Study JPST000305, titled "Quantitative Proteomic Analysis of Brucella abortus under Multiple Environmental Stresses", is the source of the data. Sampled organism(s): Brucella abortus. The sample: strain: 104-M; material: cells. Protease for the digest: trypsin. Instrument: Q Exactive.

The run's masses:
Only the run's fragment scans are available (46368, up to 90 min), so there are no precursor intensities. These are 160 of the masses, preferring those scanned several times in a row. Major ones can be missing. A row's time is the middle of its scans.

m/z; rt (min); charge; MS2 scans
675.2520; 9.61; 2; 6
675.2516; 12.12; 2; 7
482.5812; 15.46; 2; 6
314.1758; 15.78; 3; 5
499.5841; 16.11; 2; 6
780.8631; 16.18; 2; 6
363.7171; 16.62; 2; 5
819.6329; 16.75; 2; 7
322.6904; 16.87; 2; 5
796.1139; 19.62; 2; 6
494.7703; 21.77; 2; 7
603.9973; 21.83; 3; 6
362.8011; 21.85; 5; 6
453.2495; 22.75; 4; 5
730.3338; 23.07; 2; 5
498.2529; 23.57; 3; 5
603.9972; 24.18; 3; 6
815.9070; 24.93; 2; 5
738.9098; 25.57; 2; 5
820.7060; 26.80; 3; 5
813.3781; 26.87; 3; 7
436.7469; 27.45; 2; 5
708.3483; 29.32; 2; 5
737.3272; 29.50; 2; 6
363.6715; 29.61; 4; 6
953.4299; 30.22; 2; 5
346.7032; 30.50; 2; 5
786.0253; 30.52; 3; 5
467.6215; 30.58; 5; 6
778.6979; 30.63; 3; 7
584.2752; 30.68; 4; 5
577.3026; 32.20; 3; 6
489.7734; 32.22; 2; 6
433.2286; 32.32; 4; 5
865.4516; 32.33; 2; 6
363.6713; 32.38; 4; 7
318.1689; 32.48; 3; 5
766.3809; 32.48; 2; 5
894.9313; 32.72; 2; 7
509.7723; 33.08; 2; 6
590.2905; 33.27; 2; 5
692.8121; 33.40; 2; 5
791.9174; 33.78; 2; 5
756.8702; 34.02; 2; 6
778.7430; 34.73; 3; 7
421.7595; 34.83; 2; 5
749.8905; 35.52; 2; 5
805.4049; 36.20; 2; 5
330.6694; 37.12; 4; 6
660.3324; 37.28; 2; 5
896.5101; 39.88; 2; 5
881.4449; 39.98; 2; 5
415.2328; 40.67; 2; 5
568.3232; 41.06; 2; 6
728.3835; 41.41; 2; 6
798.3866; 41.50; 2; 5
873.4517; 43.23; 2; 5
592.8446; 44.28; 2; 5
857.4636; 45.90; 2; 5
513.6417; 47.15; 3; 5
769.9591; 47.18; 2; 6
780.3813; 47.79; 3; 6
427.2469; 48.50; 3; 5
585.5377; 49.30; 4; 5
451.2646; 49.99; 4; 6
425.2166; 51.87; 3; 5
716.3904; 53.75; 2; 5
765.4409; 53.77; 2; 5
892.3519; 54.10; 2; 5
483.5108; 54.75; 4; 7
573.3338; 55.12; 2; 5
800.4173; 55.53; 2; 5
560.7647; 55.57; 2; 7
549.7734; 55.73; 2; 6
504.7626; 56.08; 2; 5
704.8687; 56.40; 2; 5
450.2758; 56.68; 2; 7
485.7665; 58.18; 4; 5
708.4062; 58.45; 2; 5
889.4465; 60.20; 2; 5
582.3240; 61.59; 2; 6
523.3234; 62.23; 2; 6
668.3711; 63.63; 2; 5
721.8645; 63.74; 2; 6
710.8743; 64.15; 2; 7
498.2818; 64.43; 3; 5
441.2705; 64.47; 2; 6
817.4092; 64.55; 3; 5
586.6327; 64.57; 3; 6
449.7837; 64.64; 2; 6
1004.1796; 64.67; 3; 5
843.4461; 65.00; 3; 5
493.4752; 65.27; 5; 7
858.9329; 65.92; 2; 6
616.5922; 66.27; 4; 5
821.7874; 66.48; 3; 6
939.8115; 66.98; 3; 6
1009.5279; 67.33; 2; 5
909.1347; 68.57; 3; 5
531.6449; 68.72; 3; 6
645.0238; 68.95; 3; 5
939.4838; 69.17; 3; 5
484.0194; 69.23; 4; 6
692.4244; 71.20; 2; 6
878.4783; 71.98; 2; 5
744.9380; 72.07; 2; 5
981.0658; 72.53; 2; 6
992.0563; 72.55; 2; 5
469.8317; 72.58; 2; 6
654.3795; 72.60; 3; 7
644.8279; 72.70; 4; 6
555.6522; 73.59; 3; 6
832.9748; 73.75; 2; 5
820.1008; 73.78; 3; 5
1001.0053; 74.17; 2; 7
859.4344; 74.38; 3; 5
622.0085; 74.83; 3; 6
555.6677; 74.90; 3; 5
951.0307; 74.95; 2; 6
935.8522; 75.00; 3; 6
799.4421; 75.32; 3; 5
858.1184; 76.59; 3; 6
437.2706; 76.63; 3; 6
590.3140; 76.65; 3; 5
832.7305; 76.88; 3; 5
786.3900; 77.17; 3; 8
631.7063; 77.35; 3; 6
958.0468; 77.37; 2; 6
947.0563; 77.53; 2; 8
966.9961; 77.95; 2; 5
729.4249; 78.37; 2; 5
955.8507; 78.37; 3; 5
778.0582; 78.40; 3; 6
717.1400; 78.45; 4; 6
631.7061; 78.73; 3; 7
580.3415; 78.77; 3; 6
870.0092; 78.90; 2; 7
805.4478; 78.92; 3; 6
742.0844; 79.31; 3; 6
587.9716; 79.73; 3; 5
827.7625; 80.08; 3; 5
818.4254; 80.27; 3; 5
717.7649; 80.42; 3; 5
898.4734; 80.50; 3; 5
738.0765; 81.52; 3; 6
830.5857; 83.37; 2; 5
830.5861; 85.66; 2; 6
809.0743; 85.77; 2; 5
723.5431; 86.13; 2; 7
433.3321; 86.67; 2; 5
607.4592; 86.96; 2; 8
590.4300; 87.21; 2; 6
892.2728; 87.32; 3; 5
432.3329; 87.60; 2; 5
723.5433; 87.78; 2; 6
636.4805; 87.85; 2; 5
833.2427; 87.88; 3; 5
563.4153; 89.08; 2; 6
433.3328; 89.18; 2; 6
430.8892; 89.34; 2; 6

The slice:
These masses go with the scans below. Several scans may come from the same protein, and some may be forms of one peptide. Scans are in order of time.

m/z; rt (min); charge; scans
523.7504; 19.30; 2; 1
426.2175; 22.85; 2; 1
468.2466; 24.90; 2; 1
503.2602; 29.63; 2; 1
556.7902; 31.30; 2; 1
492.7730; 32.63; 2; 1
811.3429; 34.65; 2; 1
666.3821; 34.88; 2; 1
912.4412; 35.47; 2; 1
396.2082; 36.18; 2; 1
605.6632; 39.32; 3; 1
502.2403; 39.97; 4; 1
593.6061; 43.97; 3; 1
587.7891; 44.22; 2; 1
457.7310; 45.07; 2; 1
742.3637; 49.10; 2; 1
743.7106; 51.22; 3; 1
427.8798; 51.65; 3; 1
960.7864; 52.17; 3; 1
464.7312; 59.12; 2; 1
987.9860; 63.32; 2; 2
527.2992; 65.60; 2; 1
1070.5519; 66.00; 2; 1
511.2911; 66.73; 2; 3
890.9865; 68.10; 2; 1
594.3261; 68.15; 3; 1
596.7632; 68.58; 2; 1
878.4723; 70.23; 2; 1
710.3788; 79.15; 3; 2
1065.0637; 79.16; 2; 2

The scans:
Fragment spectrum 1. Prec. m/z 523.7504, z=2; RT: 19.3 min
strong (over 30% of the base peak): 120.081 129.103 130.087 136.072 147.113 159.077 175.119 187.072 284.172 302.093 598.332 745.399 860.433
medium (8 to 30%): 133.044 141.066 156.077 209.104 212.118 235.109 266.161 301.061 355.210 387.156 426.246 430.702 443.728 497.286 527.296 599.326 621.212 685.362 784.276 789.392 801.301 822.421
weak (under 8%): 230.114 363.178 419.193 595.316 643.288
Top candidate: DADFTAAAHK (0.99)
Fragment annotation: 147.113 (y1+); 284.172 (y2+); 355.210 (y3+); 426.246 (y4+); 497.286 (y5+); 598.332 (y6+); 745.399 (y7+); 860.433 (y8+); 187.072 (b2+); 129.103 (y1-H2O+); 130.087 (y1-NH3+); 266.161 (y2-H2O+); 159.077 (a2+); 209.104 (int(AH)); 120.081 (imm(F))

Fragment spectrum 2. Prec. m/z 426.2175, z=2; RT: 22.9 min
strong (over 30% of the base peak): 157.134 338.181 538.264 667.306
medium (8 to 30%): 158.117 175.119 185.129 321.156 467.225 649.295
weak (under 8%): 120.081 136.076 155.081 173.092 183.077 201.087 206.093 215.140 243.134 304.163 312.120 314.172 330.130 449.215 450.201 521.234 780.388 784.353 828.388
Top candidate: ALEAEYR (0.99)
Fragment annotation: 175.119 (y1+); 338.181 (y2+); 467.225 (y3+); 538.264 (y4+); 667.306 (y5+); 780.388 (y6+); 185.129 (b2+); 314.172 (b3+); 321.156 (y2-NH3+); 449.215 (y3-H2O+); 450.201 (y3-NH3+); 521.234 (y4-NH3+); 649.295 (y5-H2O+); 157.134 (a2+); 173.092 (int(EA-CO)); 183.077 (int(EA-H2O)); 201.087 (int(EA)); 215.140 (int(LE-CO)); 243.134 (int(LE)); 312.120 (int(EAE-H2O)); 330.130 (int(EAE)); 136.076 (imm(Y))

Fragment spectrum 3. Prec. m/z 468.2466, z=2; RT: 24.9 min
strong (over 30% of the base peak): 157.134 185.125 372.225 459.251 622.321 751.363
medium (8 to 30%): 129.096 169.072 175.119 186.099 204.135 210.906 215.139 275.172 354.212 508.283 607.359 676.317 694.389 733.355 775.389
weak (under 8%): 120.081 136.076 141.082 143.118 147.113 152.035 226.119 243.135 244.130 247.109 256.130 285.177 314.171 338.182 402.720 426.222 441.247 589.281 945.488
Top candidate: ALEYSPAGK (0.99)
Fragment annotation: 147.113 (y1+); 204.135 (y2+); 275.172 (y3+); 372.225 (y4+); 622.321 (y6+); 751.363 (y7+); 314.171 (b3+); 354.212 (y4-H2O+); 441.247 (y5-H2O+); 733.355 (y7-H2O+); 157.134 (a2+); 215.139 (int(LE-CO)); 226.119 (int(PAG)); 243.135 (int(LE)); 256.130 (int(SPA)); 136.076 (imm(Y))
Probably co-isolated: GQEAAGIVSYHNR [z=3] - 175.119 (y1+); 426.222 (y3+); 589.281 (y4+); 676.317 (y5+); 775.389 (y6+); 945.488 (y8+)

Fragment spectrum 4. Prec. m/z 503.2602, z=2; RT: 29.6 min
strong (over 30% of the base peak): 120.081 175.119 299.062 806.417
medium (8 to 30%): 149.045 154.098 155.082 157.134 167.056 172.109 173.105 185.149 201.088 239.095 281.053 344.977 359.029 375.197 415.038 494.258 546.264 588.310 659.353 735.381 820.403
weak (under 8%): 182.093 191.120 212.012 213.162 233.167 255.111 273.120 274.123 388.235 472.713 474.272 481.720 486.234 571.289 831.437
Top candidate: QAAFNVAER (0.99)
Fragment annotation: 175.119 (y1+); 375.197 (y3+); 474.272 (y4+); 588.310 (y5+); 735.381 (y6+); 806.417 (y7+); 571.289 (y5-NH3+); 182.093 (b2-H2O+); 172.109 (a2+); 494.258 (parent-H2O++); 120.081 (imm(F))

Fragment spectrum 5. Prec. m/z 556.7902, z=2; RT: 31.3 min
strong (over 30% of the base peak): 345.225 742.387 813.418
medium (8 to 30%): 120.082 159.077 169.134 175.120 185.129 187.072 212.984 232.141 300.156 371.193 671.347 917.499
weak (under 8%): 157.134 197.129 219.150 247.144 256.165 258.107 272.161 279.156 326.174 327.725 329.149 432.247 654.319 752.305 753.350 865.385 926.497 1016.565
Top candidate: DAIAANPDIGR (0.99)
Fragment annotation: 175.120 (y1+); 232.141 (y2+); 345.225 (y3+); 279.156 (y5++); 671.347 (y6+); 742.387 (y7+); 813.418 (y8+); 926.497 (y9+); 187.072 (b2+); 300.156 (b3+); 371.193 (b4+); 654.319 (y6-NH3+); 159.077 (a2+); 272.161 (a3+); 157.134 (int(AI-CO)); 185.129 (int(AI)); 256.165 (int(AIA)); 326.174 (int(PDI))

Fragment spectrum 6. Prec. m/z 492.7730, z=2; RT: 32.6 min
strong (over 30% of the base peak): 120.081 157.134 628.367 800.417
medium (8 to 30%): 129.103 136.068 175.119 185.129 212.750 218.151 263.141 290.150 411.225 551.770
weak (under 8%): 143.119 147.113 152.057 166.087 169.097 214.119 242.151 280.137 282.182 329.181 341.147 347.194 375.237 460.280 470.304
Top candidate: ALGDPALEAK (0.99)
Fragment annotation: 147.113 (y1+); 218.151 (y2+); 347.194 (y3+); 460.280 (y4+); 628.367 (y6+); 800.417 (y8+); 185.129 (b2+); 242.151 (b3+); 129.103 (y1-H2O+); 329.181 (y3-H2O+); 157.134 (a2+); 169.097 (int(PA)); 282.182 (int(PAL)); 341.147 (int(GDPA)); 411.225 (int(PALE))

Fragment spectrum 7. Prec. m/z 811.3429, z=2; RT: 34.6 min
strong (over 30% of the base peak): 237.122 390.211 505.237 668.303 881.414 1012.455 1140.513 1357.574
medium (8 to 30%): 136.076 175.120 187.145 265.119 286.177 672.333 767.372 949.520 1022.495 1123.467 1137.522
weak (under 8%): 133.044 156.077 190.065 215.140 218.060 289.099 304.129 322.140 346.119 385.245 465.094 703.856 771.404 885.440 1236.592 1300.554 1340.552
Top candidate: TYGC[+57.0215]QMNVYDSQR (0.99)
Fragment annotation: 175.120 (y1+); 390.211 (y3+); 505.237 (y4+); 668.303 (y5+); 767.372 (y6+); 881.414 (y7+); 1012.455 (y8+); 1140.513 (y9+); 1300.554 (y10+); 1357.574 (y11+); 265.119 (b2+); 322.140 (b3+); 1340.552 (y11-NH3+); 304.129 (b3-H2O+); 237.122 (a2+); 190.065 (int(GC[+57.0215]-CO)); 218.060 (int(GC[+57.0215])); 289.099 (int(C[+57.0215]Q)); 346.119 (int(GC[+57.0215]Q)); 133.044 (imm(C(cam))); 136.076 (imm(Y))
Probably co-isolated: TLAVVDHNVPTSPDR [z=2] - 215.140 (b2+); 286.177 (b3+); 385.245 (b4+); 672.333 (y6+); 771.404 (y7+); 885.440 (y8+); 949.520 (b9+)

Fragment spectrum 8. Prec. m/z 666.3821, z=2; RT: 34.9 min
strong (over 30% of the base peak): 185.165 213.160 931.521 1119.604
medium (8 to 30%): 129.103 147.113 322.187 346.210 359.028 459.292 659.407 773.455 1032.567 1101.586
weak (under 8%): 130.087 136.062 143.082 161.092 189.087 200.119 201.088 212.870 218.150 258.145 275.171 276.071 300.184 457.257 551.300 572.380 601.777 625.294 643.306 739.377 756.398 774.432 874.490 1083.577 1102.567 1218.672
Top candidate: IVSTGTNSLIAQK (0.99)
Fragment annotation: 147.113 (y1+); 275.171 (y2+); 346.210 (y3+); 459.292 (y4+); 572.380 (y5+); 659.407 (y6+); 773.455 (y7+); 874.490 (y8+); 931.521 (y9+); 1032.567 (y10+); 1119.604 (y11+); 1218.672 (y12+); 213.160 (b2+); 129.103 (y1-H2O+); 130.087 (y1-NH3+); 258.145 (y2-NH3+); 457.257 (y9-H2O++); 1101.586 (y11-H2O+); 1102.567 (y11-NH3+); 551.300 (y11-H2O++); 185.165 (a2+); 161.092 (int(ST-CO)); 189.087 (int(ST))

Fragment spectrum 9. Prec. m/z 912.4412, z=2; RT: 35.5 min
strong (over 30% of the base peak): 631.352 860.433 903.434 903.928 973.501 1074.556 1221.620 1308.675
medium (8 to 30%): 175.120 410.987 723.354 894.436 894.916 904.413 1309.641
Top candidate: QYSHSFTIGGDQQTVR (0.99)
Fragment annotation: 175.120 (y1+); 631.352 (y5+); 860.433 (y8+); 973.501 (y9+); 1074.556 (y10+); 1221.620 (y11+); 1308.675 (y12+); 723.354 (y13++); 903.434 (parent-H2O++); 903.928 (parent-NH3++)

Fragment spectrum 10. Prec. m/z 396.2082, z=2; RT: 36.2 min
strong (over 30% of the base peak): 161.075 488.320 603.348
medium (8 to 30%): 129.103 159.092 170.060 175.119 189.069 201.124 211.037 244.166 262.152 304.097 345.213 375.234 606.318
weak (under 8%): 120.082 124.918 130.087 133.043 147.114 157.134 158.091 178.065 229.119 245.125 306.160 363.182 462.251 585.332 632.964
Top candidate: GMDLISR (0.99)
Fragment annotation: 175.119 (y1+); 262.152 (y2+); 375.234 (y3+); 488.320 (y4+); 603.348 (y5+); 189.069 (b2+); 304.097 (b3+); 158.091 (y1-NH3+); 245.125 (y2-NH3+); 585.332 (y5-H2O+); 161.075 (a2+); 201.124 (int(IS)); 229.119 (int(DL))

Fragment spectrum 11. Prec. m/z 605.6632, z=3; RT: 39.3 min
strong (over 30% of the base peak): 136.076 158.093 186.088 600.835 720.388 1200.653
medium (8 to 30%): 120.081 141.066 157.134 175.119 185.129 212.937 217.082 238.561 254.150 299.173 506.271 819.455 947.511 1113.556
Top candidate: NAITDVPGVQVGHHTLR at M+1 (0.90)
Fragment annotation: 175.119 (y1+); 720.388 (y6+); 819.455 (y7+); 947.511 (y8+); 1200.653 (y11+); 600.835 (y11++); 186.088 (b2+); 299.173 (b3+); 158.093 (a2+); 157.134 (int(AI-CO)); 185.129 (int(AI)); 217.082 (int(TD)); 254.150 (int(VPG))

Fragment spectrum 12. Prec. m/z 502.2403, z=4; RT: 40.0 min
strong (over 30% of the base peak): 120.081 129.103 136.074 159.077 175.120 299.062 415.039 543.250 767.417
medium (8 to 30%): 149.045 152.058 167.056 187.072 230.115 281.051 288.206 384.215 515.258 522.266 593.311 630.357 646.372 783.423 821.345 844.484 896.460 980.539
Top candidate: ARGEEYDAAFEHENVIR (0.99)
Fragment annotation: 175.120 (y1+); 288.206 (y2+); 630.357 (y5+); 767.417 (y6+); 384.215 (y6++); 896.460 (y7+); 522.266 (y8++); 593.311 (y10++); 543.250 (b5+); 821.345 (b7+); 515.258 (a5+); 159.077 (int(GE-CO)); 187.072 (int(GE)); 120.081 (imm(F)); 136.074 (imm(Y))

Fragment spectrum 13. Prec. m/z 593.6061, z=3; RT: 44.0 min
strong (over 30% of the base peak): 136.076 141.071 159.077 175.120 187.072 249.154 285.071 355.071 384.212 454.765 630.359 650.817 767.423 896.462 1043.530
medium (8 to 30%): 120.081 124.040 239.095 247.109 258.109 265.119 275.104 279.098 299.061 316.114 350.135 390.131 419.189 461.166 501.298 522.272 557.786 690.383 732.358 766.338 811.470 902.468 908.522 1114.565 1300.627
Relative to scan 12, this peptide measures about 227.14 Da lighter. The peaks in common include scan 12's y1+, y5+, y6+, y6++, y7+ and y8++. Shifted by that mass: that scan's b5+ to 316.114 (b3+ here).
Top candidate: GEEYDAAFEHENVIR (0.99)
Fragment annotation: 175.120 (y1+); 630.359 (y5+); 767.423 (y6+); 384.212 (y6++); 896.462 (y7+); 1043.530 (y8+); 522.272 (y8++); 1114.565 (y9+); 557.786 (y9++); 1300.627 (y11+); 650.817 (y11++); 732.358 (y12++); 187.072 (b2+); 316.114 (b3+); 461.166 (b4-H2O+); 159.077 (a2+); 258.109 (int(DAA)); 279.098 (int(YD)); 350.135 (int(YDA)); 120.081 (imm(F)); 136.076 (imm(Y))

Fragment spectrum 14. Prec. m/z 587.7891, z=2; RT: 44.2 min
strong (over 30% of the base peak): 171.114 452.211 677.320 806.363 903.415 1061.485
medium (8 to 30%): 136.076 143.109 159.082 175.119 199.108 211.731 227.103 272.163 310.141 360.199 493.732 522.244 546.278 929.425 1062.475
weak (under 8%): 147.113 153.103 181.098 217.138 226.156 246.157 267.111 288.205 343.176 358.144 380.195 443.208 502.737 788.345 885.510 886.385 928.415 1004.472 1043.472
Top candidate: IGTPEMWNAR (0.99)
Fragment annotation: 175.119 (y1+); 246.157 (y2+); 360.199 (y3+); 546.278 (y4+); 677.320 (y5+); 806.363 (y6+); 903.415 (y7+); 452.211 (y7++); 1004.472 (y8+); 502.737 (y8++); 1061.485 (y9+); 171.114 (b2+); 272.163 (b3+); 929.425 (b8+); 343.176 (y3-NH3+); 788.345 (y6-H2O+); 886.385 (y7-NH3+); 443.208 (y7-H2O++); 493.732 (y8-H2O++); 1043.472 (y9-H2O+); 522.244 (y9-H2O++); 153.103 (b2-H2O+); 181.098 (int(TP-H2O)); 199.108 (int(TP)); 227.103 (int(PE)); 358.144 (int(PEM))

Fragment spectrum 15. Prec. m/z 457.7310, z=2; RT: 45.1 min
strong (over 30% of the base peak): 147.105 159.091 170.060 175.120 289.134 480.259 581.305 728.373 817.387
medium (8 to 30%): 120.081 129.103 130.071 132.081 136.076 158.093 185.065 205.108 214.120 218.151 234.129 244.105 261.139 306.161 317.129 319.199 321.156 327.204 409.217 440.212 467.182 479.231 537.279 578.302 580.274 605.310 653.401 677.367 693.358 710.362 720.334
Top candidate: WFTAAYR (0.99)
Fragment annotation: 175.120 (y1+); 409.217 (y3+); 480.259 (y4+); 581.305 (y5+); 728.373 (y6+); 158.093 (y1-NH3+); 321.156 (y2-NH3+); 710.362 (y6-H2O+); 306.161 (a2+); 120.081 (imm(F)); 136.076 (imm(Y)); 159.091 (imm(W))
Probably co-isolated: DDVHLLVVC[+57.0215]TAK [z=3] - 218.151 (y2+); 319.199 (y3+); 479.231 (y4+); 580.274 (b5+); 677.367 (y6+); 693.358 (b6+)

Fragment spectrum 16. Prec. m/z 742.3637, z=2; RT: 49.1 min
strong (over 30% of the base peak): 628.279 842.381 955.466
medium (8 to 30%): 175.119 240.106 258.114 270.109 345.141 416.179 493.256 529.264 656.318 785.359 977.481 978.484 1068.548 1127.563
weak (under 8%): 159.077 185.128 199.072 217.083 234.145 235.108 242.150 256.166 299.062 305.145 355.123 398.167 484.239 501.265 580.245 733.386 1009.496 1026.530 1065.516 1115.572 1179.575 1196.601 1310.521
Top candidate: ASEQIIGEYGFNR (0.99)
Fragment annotation: 175.119 (y1+); 493.256 (y4+); 656.318 (y5+); 785.359 (y6+); 842.381 (y7+); 955.466 (y8+); 1068.548 (y9+); 1196.601 (y10+); 159.077 (b2+); 416.179 (b4+); 529.264 (b5+); 1179.575 (y10-NH3+); 270.109 (b3-H2O+); 398.167 (b4-H2O+); 501.265 (a5+); 199.072 (int(SE-H2O)); 217.083 (int(SE)); 242.150 (int(QI)); 345.141 (int(SEQ))

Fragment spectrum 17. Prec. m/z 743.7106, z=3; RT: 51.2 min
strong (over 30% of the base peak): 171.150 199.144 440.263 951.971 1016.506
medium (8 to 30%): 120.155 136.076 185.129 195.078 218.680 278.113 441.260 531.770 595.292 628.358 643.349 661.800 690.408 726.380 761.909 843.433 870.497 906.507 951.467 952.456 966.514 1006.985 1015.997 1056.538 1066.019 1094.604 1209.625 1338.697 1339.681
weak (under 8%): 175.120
Top candidate: VVETDYAIEDKFEHLPAPR (0.99)
Fragment annotation: 175.120 (y1+); 440.263 (y4+); 690.408 (y6+); 966.514 (y8+); 1094.604 (y9+); 1209.625 (y10+); 1338.697 (y11+); 726.380 (y12++); 761.909 (y13++); 843.433 (y14++); 951.467 (y16++); 1015.997 (y17++); 199.144 (b2+); 1006.985 (y17-H2O++); 1056.538 (y18-H2O++); 171.150 (a2+); 185.129 (int(AI)); 136.076 (imm(Y)); 1016.506 (y17++ isotope)

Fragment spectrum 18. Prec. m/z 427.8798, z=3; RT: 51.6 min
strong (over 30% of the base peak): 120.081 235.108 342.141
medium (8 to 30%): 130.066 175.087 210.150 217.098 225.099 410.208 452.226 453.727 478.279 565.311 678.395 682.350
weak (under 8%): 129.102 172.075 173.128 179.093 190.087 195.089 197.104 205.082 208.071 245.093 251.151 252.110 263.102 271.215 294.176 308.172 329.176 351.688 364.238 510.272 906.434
Top candidate: DFLSHNLLHGE (0.99)
Fragment annotation: 205.082 (y2+); 342.141 (y3+); 682.350 (y6+); 410.208 (y7++); 906.434 (y8+); 453.727 (y8++); 510.272 (y9++); 263.102 (b2+); 245.093 (b2-H2O+); 235.108 (a2+); 195.089 (int(HG)); 197.104 (int(SH-CO)); 225.099 (int(SH)); 251.151 (int(LH)); 252.110 (int(HN)); 308.172 (int(LHG)); 452.226 (int(LSHN)); 478.279 (int(HNLL)); 120.081 (imm(F))

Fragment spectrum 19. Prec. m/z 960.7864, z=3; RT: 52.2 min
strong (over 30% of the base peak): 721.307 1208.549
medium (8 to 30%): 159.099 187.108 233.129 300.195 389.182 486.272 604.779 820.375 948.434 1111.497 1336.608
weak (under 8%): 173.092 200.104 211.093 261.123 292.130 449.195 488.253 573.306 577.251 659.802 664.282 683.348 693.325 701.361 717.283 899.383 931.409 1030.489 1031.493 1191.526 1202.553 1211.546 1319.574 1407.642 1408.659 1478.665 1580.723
Top candidate: SVLWSGAGSNAGDVTAAQPYQVGSQNC[+57.0215]R (0.99)
Fragment annotation: 449.195 (y3+); 577.251 (y4+); 664.282 (y5+); 721.307 (y6+); 820.375 (y7+); 948.434 (y8+); 1111.497 (y9+); 1208.549 (y10+); 604.779 (y10++); 1336.608 (y11+); 1407.642 (y12+); 187.108 (b2+); 300.195 (b3+); 486.272 (b4+); 573.306 (b5+); 701.361 (b7+); 1030.489 (b11+); 1202.553 (b13+); 931.409 (y8-NH3+); 1191.526 (y10-NH3+); 1319.574 (y11-NH3+); 659.802 (y11-H2O++); 683.348 (b7-H2O+); 173.092 (int(TA)); 200.104 (int(AQ)); 233.129 (int(PY-CO)); 261.123 (int(PY)); 292.130 (int(YQ)); 389.182 (int(QPY)); 488.253 (int(PYQV)); 1031.493 (b11+ isotope)

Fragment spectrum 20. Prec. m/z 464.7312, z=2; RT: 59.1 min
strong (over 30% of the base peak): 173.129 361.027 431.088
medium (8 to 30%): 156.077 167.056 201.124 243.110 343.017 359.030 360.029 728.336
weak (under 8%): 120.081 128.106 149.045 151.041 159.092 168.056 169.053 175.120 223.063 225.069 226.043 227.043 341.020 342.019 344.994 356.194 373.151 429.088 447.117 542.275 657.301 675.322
Top candidate: SLADWLSH (0.99)
Fragment annotation: 156.077 (y1+); 243.110 (y2+); 356.194 (y3+); 542.275 (y4+); 657.301 (y5+); 728.336 (y6+); 201.124 (b2+); 173.129 (a2+); 373.151 (int(ADW)); 159.092 (imm(W))

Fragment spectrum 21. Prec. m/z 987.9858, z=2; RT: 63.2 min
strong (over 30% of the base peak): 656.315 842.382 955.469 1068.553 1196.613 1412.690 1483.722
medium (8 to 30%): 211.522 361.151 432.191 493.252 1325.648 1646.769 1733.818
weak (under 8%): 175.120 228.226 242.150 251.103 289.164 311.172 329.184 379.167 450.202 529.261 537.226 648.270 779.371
Compared with scan 16, the neutral mass is about 491.24 Da heavier. Shared peaks include that scan's y1+, y4+, y5+, y7+, y8+, y9+ and y10+.
Top candidate: GAISYASEQIIGEYGFNR (0.99)
Fragment annotation: 175.120 (y1+); 289.164 (y2+); 493.252 (y4+); 656.315 (y5+); 842.382 (y7+); 955.469 (y8+); 1068.553 (y9+); 1196.613 (y10+); 1325.648 (y11+); 1412.690 (y12+); 1483.722 (y13+); 1646.769 (y14+); 1733.818 (y15+); 242.150 (b3+); 329.184 (b4+); 779.371 (b8+); 311.172 (b4-H2O+); 251.103 (int(SY))

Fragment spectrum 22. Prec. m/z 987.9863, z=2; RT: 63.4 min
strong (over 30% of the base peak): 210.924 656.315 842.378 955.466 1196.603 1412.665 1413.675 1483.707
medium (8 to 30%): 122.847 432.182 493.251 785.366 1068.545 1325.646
Same precursor as scan 21 and at about the same time. Shared peaks include scan 21's y4+, y5+, y7+, y8+, y9+, y10+, y11+ and y13+.
Top candidate: GAISYASEQIIGEYGFNR (0.99)
Fragment annotation: 493.251 (y4+); 656.315 (y5+); 842.378 (y7+); 955.466 (y8+); 1068.545 (y9+); 1196.603 (y10+); 1325.646 (y11+); 1483.707 (y13+)

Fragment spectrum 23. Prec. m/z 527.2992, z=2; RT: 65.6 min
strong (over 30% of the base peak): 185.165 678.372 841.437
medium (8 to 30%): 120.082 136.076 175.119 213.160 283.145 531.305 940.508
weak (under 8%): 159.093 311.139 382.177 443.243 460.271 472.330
Top candidate: LVYFAWVR (0.99)
Fragment annotation: 175.119 (y1+); 460.271 (y3+); 531.305 (y4+); 678.372 (y5+); 841.437 (y6+); 940.508 (y7+); 213.160 (b2+); 443.243 (y3-NH3+); 185.165 (a2+); 283.145 (int(YF-CO)); 311.139 (int(YF)); 382.177 (int(YFA)); 120.082 (imm(F)); 136.076 (imm(Y)); 159.093 (imm(W))

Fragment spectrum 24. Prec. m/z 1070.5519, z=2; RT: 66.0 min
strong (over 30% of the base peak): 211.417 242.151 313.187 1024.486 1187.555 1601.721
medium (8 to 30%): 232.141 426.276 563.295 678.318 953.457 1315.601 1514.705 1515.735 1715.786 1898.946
Top candidate: LQALLSAQQYAFQDSMIGR (0.99)
Fragment annotation: 232.141 (y2+); 563.295 (y5+); 678.318 (y6+); 953.457 (y8+); 1024.486 (y9+); 1187.555 (y10+); 1315.601 (y11+); 1514.705 (y13+); 1601.721 (y14+); 1898.946 (y17+); 242.151 (b2+); 313.187 (b3+); 426.276 (b4+)

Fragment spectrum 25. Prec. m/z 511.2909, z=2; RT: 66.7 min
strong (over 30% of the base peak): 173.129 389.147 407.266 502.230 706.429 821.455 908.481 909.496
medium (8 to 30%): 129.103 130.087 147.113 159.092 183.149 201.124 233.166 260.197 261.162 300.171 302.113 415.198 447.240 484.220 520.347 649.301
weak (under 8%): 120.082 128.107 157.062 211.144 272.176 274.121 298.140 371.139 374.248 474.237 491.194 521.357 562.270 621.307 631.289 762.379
Top candidate: ISDWLFLK (0.99)
Fragment annotation: 147.113 (y1+); 260.197 (y2+); 407.266 (y3+); 520.347 (y4+); 706.429 (y5+); 821.455 (y6+); 908.481 (y7+); 201.124 (b2+); 502.230 (b4+); 762.379 (b6+); 129.103 (y1-H2O+); 130.087 (y1-NH3+); 298.140 (b3-H2O+); 484.220 (b4-H2O+); 173.129 (a2+); 474.237 (a4+); 233.166 (int(LF-CO)); 261.162 (int(LF)); 272.176 (int(WL-CO)); 274.121 (int(DW-CO)); 300.171 (int(WL)); 302.113 (int(DW)); 389.147 (int(SDW)); 415.198 (int(DWL)); 447.240 (int(WLF)); 562.270 (int(DWLF)); 120.082 (imm(F)); 159.092 (imm(W))

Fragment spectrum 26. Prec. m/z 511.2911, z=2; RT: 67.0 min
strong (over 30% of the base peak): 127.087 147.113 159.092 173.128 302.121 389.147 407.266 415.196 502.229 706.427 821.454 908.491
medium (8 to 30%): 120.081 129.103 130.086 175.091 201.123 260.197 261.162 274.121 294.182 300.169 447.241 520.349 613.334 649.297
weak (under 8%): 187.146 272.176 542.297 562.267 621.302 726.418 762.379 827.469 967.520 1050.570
Same precursor as scan 25 and at about the same time. Recurring here: scan 25's b6+, y1+, y2+, y3+, y4+, y5+, y6+ and y7+.
Top candidate: ISDWLFLK (0.99)
Fragment annotation: 147.113 (y1+); 260.197 (y2+); 407.266 (y3+); 520.349 (y4+); 706.427 (y5+); 821.454 (y6+); 908.491 (y7+); 201.123 (b2+); 502.229 (b4+); 762.379 (b6+); 129.103 (y1-H2O+); 130.086 (y1-NH3+); 173.128 (a2+); 261.162 (int(LF)); 272.176 (int(WL-CO)); 300.169 (int(WL)); 389.147 (int(SDW)); 415.196 (int(DWL)); 447.241 (int(WLF)); 562.267 (int(DWLF)); 120.081 (imm(F)); 159.092 (imm(W))
Probably co-isolated: AMSSTASATLATFFK [z=3] - 294.182 (y2+); 542.297 (y4+); 613.334 (y5+); 726.418 (y6+); 827.469 (y7+)

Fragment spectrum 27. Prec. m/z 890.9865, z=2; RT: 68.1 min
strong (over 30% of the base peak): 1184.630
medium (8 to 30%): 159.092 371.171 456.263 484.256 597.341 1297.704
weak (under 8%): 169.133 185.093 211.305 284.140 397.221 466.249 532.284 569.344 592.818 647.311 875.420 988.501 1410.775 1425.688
Top candidate: SPWLLPVIIDDNKDR (0.99)
Fragment annotation: 532.284 (y4+); 647.311 (y5+); 875.420 (y7+); 988.501 (y8+); 1184.630 (y10+); 592.818 (y10++); 1297.704 (y11+); 185.093 (b2+); 371.171 (b3+); 484.256 (b4+); 597.341 (b5+); 466.249 (b4-H2O+); 456.263 (a4+); 569.344 (a5+); 284.140 (int(PW)); 397.221 (int(PWL)); 159.092 (imm(W))

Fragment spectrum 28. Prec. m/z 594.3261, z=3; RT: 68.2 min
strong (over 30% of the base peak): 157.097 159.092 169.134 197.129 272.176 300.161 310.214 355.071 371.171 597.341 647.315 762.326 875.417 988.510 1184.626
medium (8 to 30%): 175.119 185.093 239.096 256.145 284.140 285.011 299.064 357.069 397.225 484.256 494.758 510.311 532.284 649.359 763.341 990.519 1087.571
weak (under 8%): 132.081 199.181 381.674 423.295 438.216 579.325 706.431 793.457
Same neutral mass as scan 27, in a different charge state and at about the same time. Recurring here: that scan's b3+, b4+, b5+, y4+, y5+, y7+, y8+ and y10+.
Top candidate: SPWLLPVIIDDNKDR (0.99)
Fragment annotation: 175.119 (y1+); 532.284 (y4+); 647.315 (y5+); 381.674 (y6++); 875.417 (y7+); 438.216 (y7++); 988.510 (y8+); 494.758 (y8++); 1087.571 (y9+); 1184.626 (y10+); 649.359 (y11++); 185.093 (b2+); 371.171 (b3+); 484.256 (b4+); 597.341 (b5+); 793.457 (b7+); 579.325 (b5-H2O+); 157.097 (a2+); 169.134 (int(PV-CO)); 197.129 (int(PV)); 256.145 (int(PW-CO)); 284.140 (int(PW)); 310.214 (int(LPV)); 397.225 (int(PWL)); 423.295 (int(LLPV)); 510.311 (int(PWLL)); 706.431 (int(PWLLPV)); 159.092 (imm(W))

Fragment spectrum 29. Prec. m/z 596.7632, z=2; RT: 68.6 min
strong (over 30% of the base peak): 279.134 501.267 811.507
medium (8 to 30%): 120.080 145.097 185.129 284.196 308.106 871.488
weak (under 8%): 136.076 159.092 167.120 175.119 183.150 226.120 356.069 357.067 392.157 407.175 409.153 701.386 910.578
Top candidate: FC[+57.0215]TFC[+57.0215]VVPY (0.55)
Fragment annotation: 279.134 (y2+); 308.106 (b2+); 409.153 (b3+); 407.175 (int(FC[+57.0215]V)); 120.080 (imm(F)); 136.076 (imm(Y))

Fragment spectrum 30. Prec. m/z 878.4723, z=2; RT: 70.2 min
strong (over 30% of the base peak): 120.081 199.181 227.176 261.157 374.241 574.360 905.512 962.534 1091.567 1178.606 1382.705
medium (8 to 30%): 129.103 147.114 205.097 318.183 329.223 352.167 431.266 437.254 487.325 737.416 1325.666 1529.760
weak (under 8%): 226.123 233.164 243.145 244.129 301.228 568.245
Top candidate: ILFGFSEGPAYSIINK (0.99)
Fragment annotation: 147.114 (y1+); 261.157 (y2+); 487.325 (y4+); 574.360 (y5+); 737.416 (y6+); 905.512 (y8+); 962.534 (y9+); 1091.567 (y10+); 1178.606 (y11+); 1325.666 (y12+); 1529.760 (y14+); 227.176 (b2+); 374.241 (b3+); 431.266 (b4+); 1382.705 (b13+); 129.103 (y1-H2O+); 243.145 (y2-H2O+); 244.129 (y2-NH3+); 199.181 (a2+); 205.097 (int(FG)); 318.183 (int(LFG)); 352.167 (int(FGF)); 120.081 (imm(F))

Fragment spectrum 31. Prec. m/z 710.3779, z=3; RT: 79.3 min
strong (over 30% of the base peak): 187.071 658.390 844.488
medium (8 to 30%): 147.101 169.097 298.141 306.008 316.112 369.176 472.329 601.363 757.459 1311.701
Top candidate: GEEFIELPAEAVSVGELIAR (0.90)
Fragment annotation: 472.329 (y4+); 601.363 (y5+); 658.390 (y6+); 757.459 (y7+); 844.488 (y8+); 1311.701 (y13+); 187.071 (b2+); 316.112 (b3+); 169.097 (int(PA)); 298.141 (int(PAE)); 369.176 (int(PAEA))

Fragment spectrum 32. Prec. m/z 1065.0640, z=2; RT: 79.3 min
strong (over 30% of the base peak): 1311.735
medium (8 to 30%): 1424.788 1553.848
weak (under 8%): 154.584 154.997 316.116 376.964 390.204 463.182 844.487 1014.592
Top candidate: GEEFIELPAEAVSVGELIAR (0.90)
Fragment annotation: 844.487 (y8+); 1014.592 (y10+); 1311.735 (y13+); 1553.848 (y15+); 316.116 (b3+); 463.182 (b4+); 390.204 (int(EFI))

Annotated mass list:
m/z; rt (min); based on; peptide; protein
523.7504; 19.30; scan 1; DADFTAAAHK; pcaL
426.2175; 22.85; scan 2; ALEAEYR; Outer membrane lipoprotein-related protein (Q57ED4)
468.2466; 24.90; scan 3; ALEYSPAGK; Outer membrane lipoprotein-related protein (Q57ED4)
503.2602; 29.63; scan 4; QAAFNVAER; diguanylate cyclase (Q578A9)
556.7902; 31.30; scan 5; DAIAANPDIGR; D-aminopeptidase, hypothetical (Q577T4)
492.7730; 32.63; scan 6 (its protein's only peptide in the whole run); ALGDPALEAK; ABC transporter, ATP-binding protein (Q577M8) (rests on one peptide)
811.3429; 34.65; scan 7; TYGC[+57.0215]QMNVYDSQR; miaB
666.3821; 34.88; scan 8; IVSTGTNSLIAQK; miaB
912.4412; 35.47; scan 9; QYSHSFTIGGDQQTVR; Outer membrane lipoprotein-related protein (Q57ED4)
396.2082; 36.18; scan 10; GMDLISR; diguanylate cyclase (Q578A9)
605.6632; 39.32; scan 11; NAITDVPGVQVGHHTLR at M+1; D-aminopeptidase, hypothetical (Q577T4)
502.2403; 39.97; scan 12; ARGEEYDAAFEHENVIR; moaD
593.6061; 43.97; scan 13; GEEYDAAFEHENVIR; moaD
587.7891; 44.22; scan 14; IGTPEMWNAR; pcaL
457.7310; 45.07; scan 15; WFTAAYR; pcaL
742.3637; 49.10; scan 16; ASEQIIGEYGFNR; Major facilitator family transporter (Q57AT9)
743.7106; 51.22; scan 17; VVETDYAIEDKFEHLPAPR; miaB
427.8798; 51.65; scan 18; DFLSHNLLHGE; pcaL
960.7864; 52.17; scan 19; SVLWSGAGSNAGDVTAAQPYQVGSQNC[+57.0215]R; Outer membrane lipoprotein-related protein (Q57ED4)
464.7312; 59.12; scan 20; SLADWLSH; D-aminopeptidase, hypothetical (Q577T4)
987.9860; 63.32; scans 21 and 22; GAISYASEQIIGEYGFNR; Major facilitator family transporter (Q57AT9)
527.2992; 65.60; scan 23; LVYFAWVR; moaD
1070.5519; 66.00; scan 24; LQALLSAQQYAFQDSMIGR; miaB
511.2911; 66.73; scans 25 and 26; ISDWLFLK; Major facilitator family transporter (Q57AT9)
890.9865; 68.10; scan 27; SPWLLPVIIDDNKDR; miaB
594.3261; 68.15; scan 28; SPWLLPVIIDDNKDR; miaB
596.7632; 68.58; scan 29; FC[+57.0215]TFC[+57.0215]VVPY (uncertain); miaB, if the peptide is right
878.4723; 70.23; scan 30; ILFGFSEGPAYSIINK; Major facilitator family transporter (Q57AT9)
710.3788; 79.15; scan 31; GEEFIELPAEAVSVGELIAR; moaD
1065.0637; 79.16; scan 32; GEEFIELPAEAVSVGELIAR; moaD

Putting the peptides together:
- Scans 1, 14, 15 and 18: 4 peptides of PcaL, 3-oxoadipate enol-lactone hydrolase (pcaL, Q578D5). These scans cover residues 125-134, 154-160, 191-200 and 257-267 of its 267 residues.
- Scans 2, 3, 9 and 19: 4 peptides of Outer membrane lipoprotein-related protein (BruAb1_0625, Q57ED4). These scans cover residues 87-146 of its 161 residues.
- Scans 4 and 10: 2 peptides of diguanylate cyclase (BruAb2_0614, Q578A9). These scans cover residues 362-368 and 384-392 of its 456 residues.
- Scans 5, 11 and 20: 3 peptides of D-aminopeptidase, hypothetical (BruAb2_0693, Q577T4). These scans cover residues 21-37, 107-117 and 333-340 of its 340 residues.
- Scans 7, 8, 17, 24, 27 and 28: 5 peptides of tRNA-2-methylthio-N(6)-dimethylallyladenosine synthase (miaB, Q57AB1). These scans cover residues 29-41, 147-165, 392-410, 430-444 and 453-465 of its 467 residues. Scan 29 may belong here too.
- Scans 12, 13, 23, 31 and 32: 4 peptides of Molybdopterin synthase sulfur carrier subunit (moaD, Q57E43). These scans cover residues 5-12, 18-37 and 40-56 of its 85 residues.
- Scans 16, 21, 22, 25, 26 and 30: 4 peptides of Major facilitator family transporter (BruAb1_1939, Q57AT9). These scans cover residues 33-50, 122-137 and 304-311 of its 435 residues.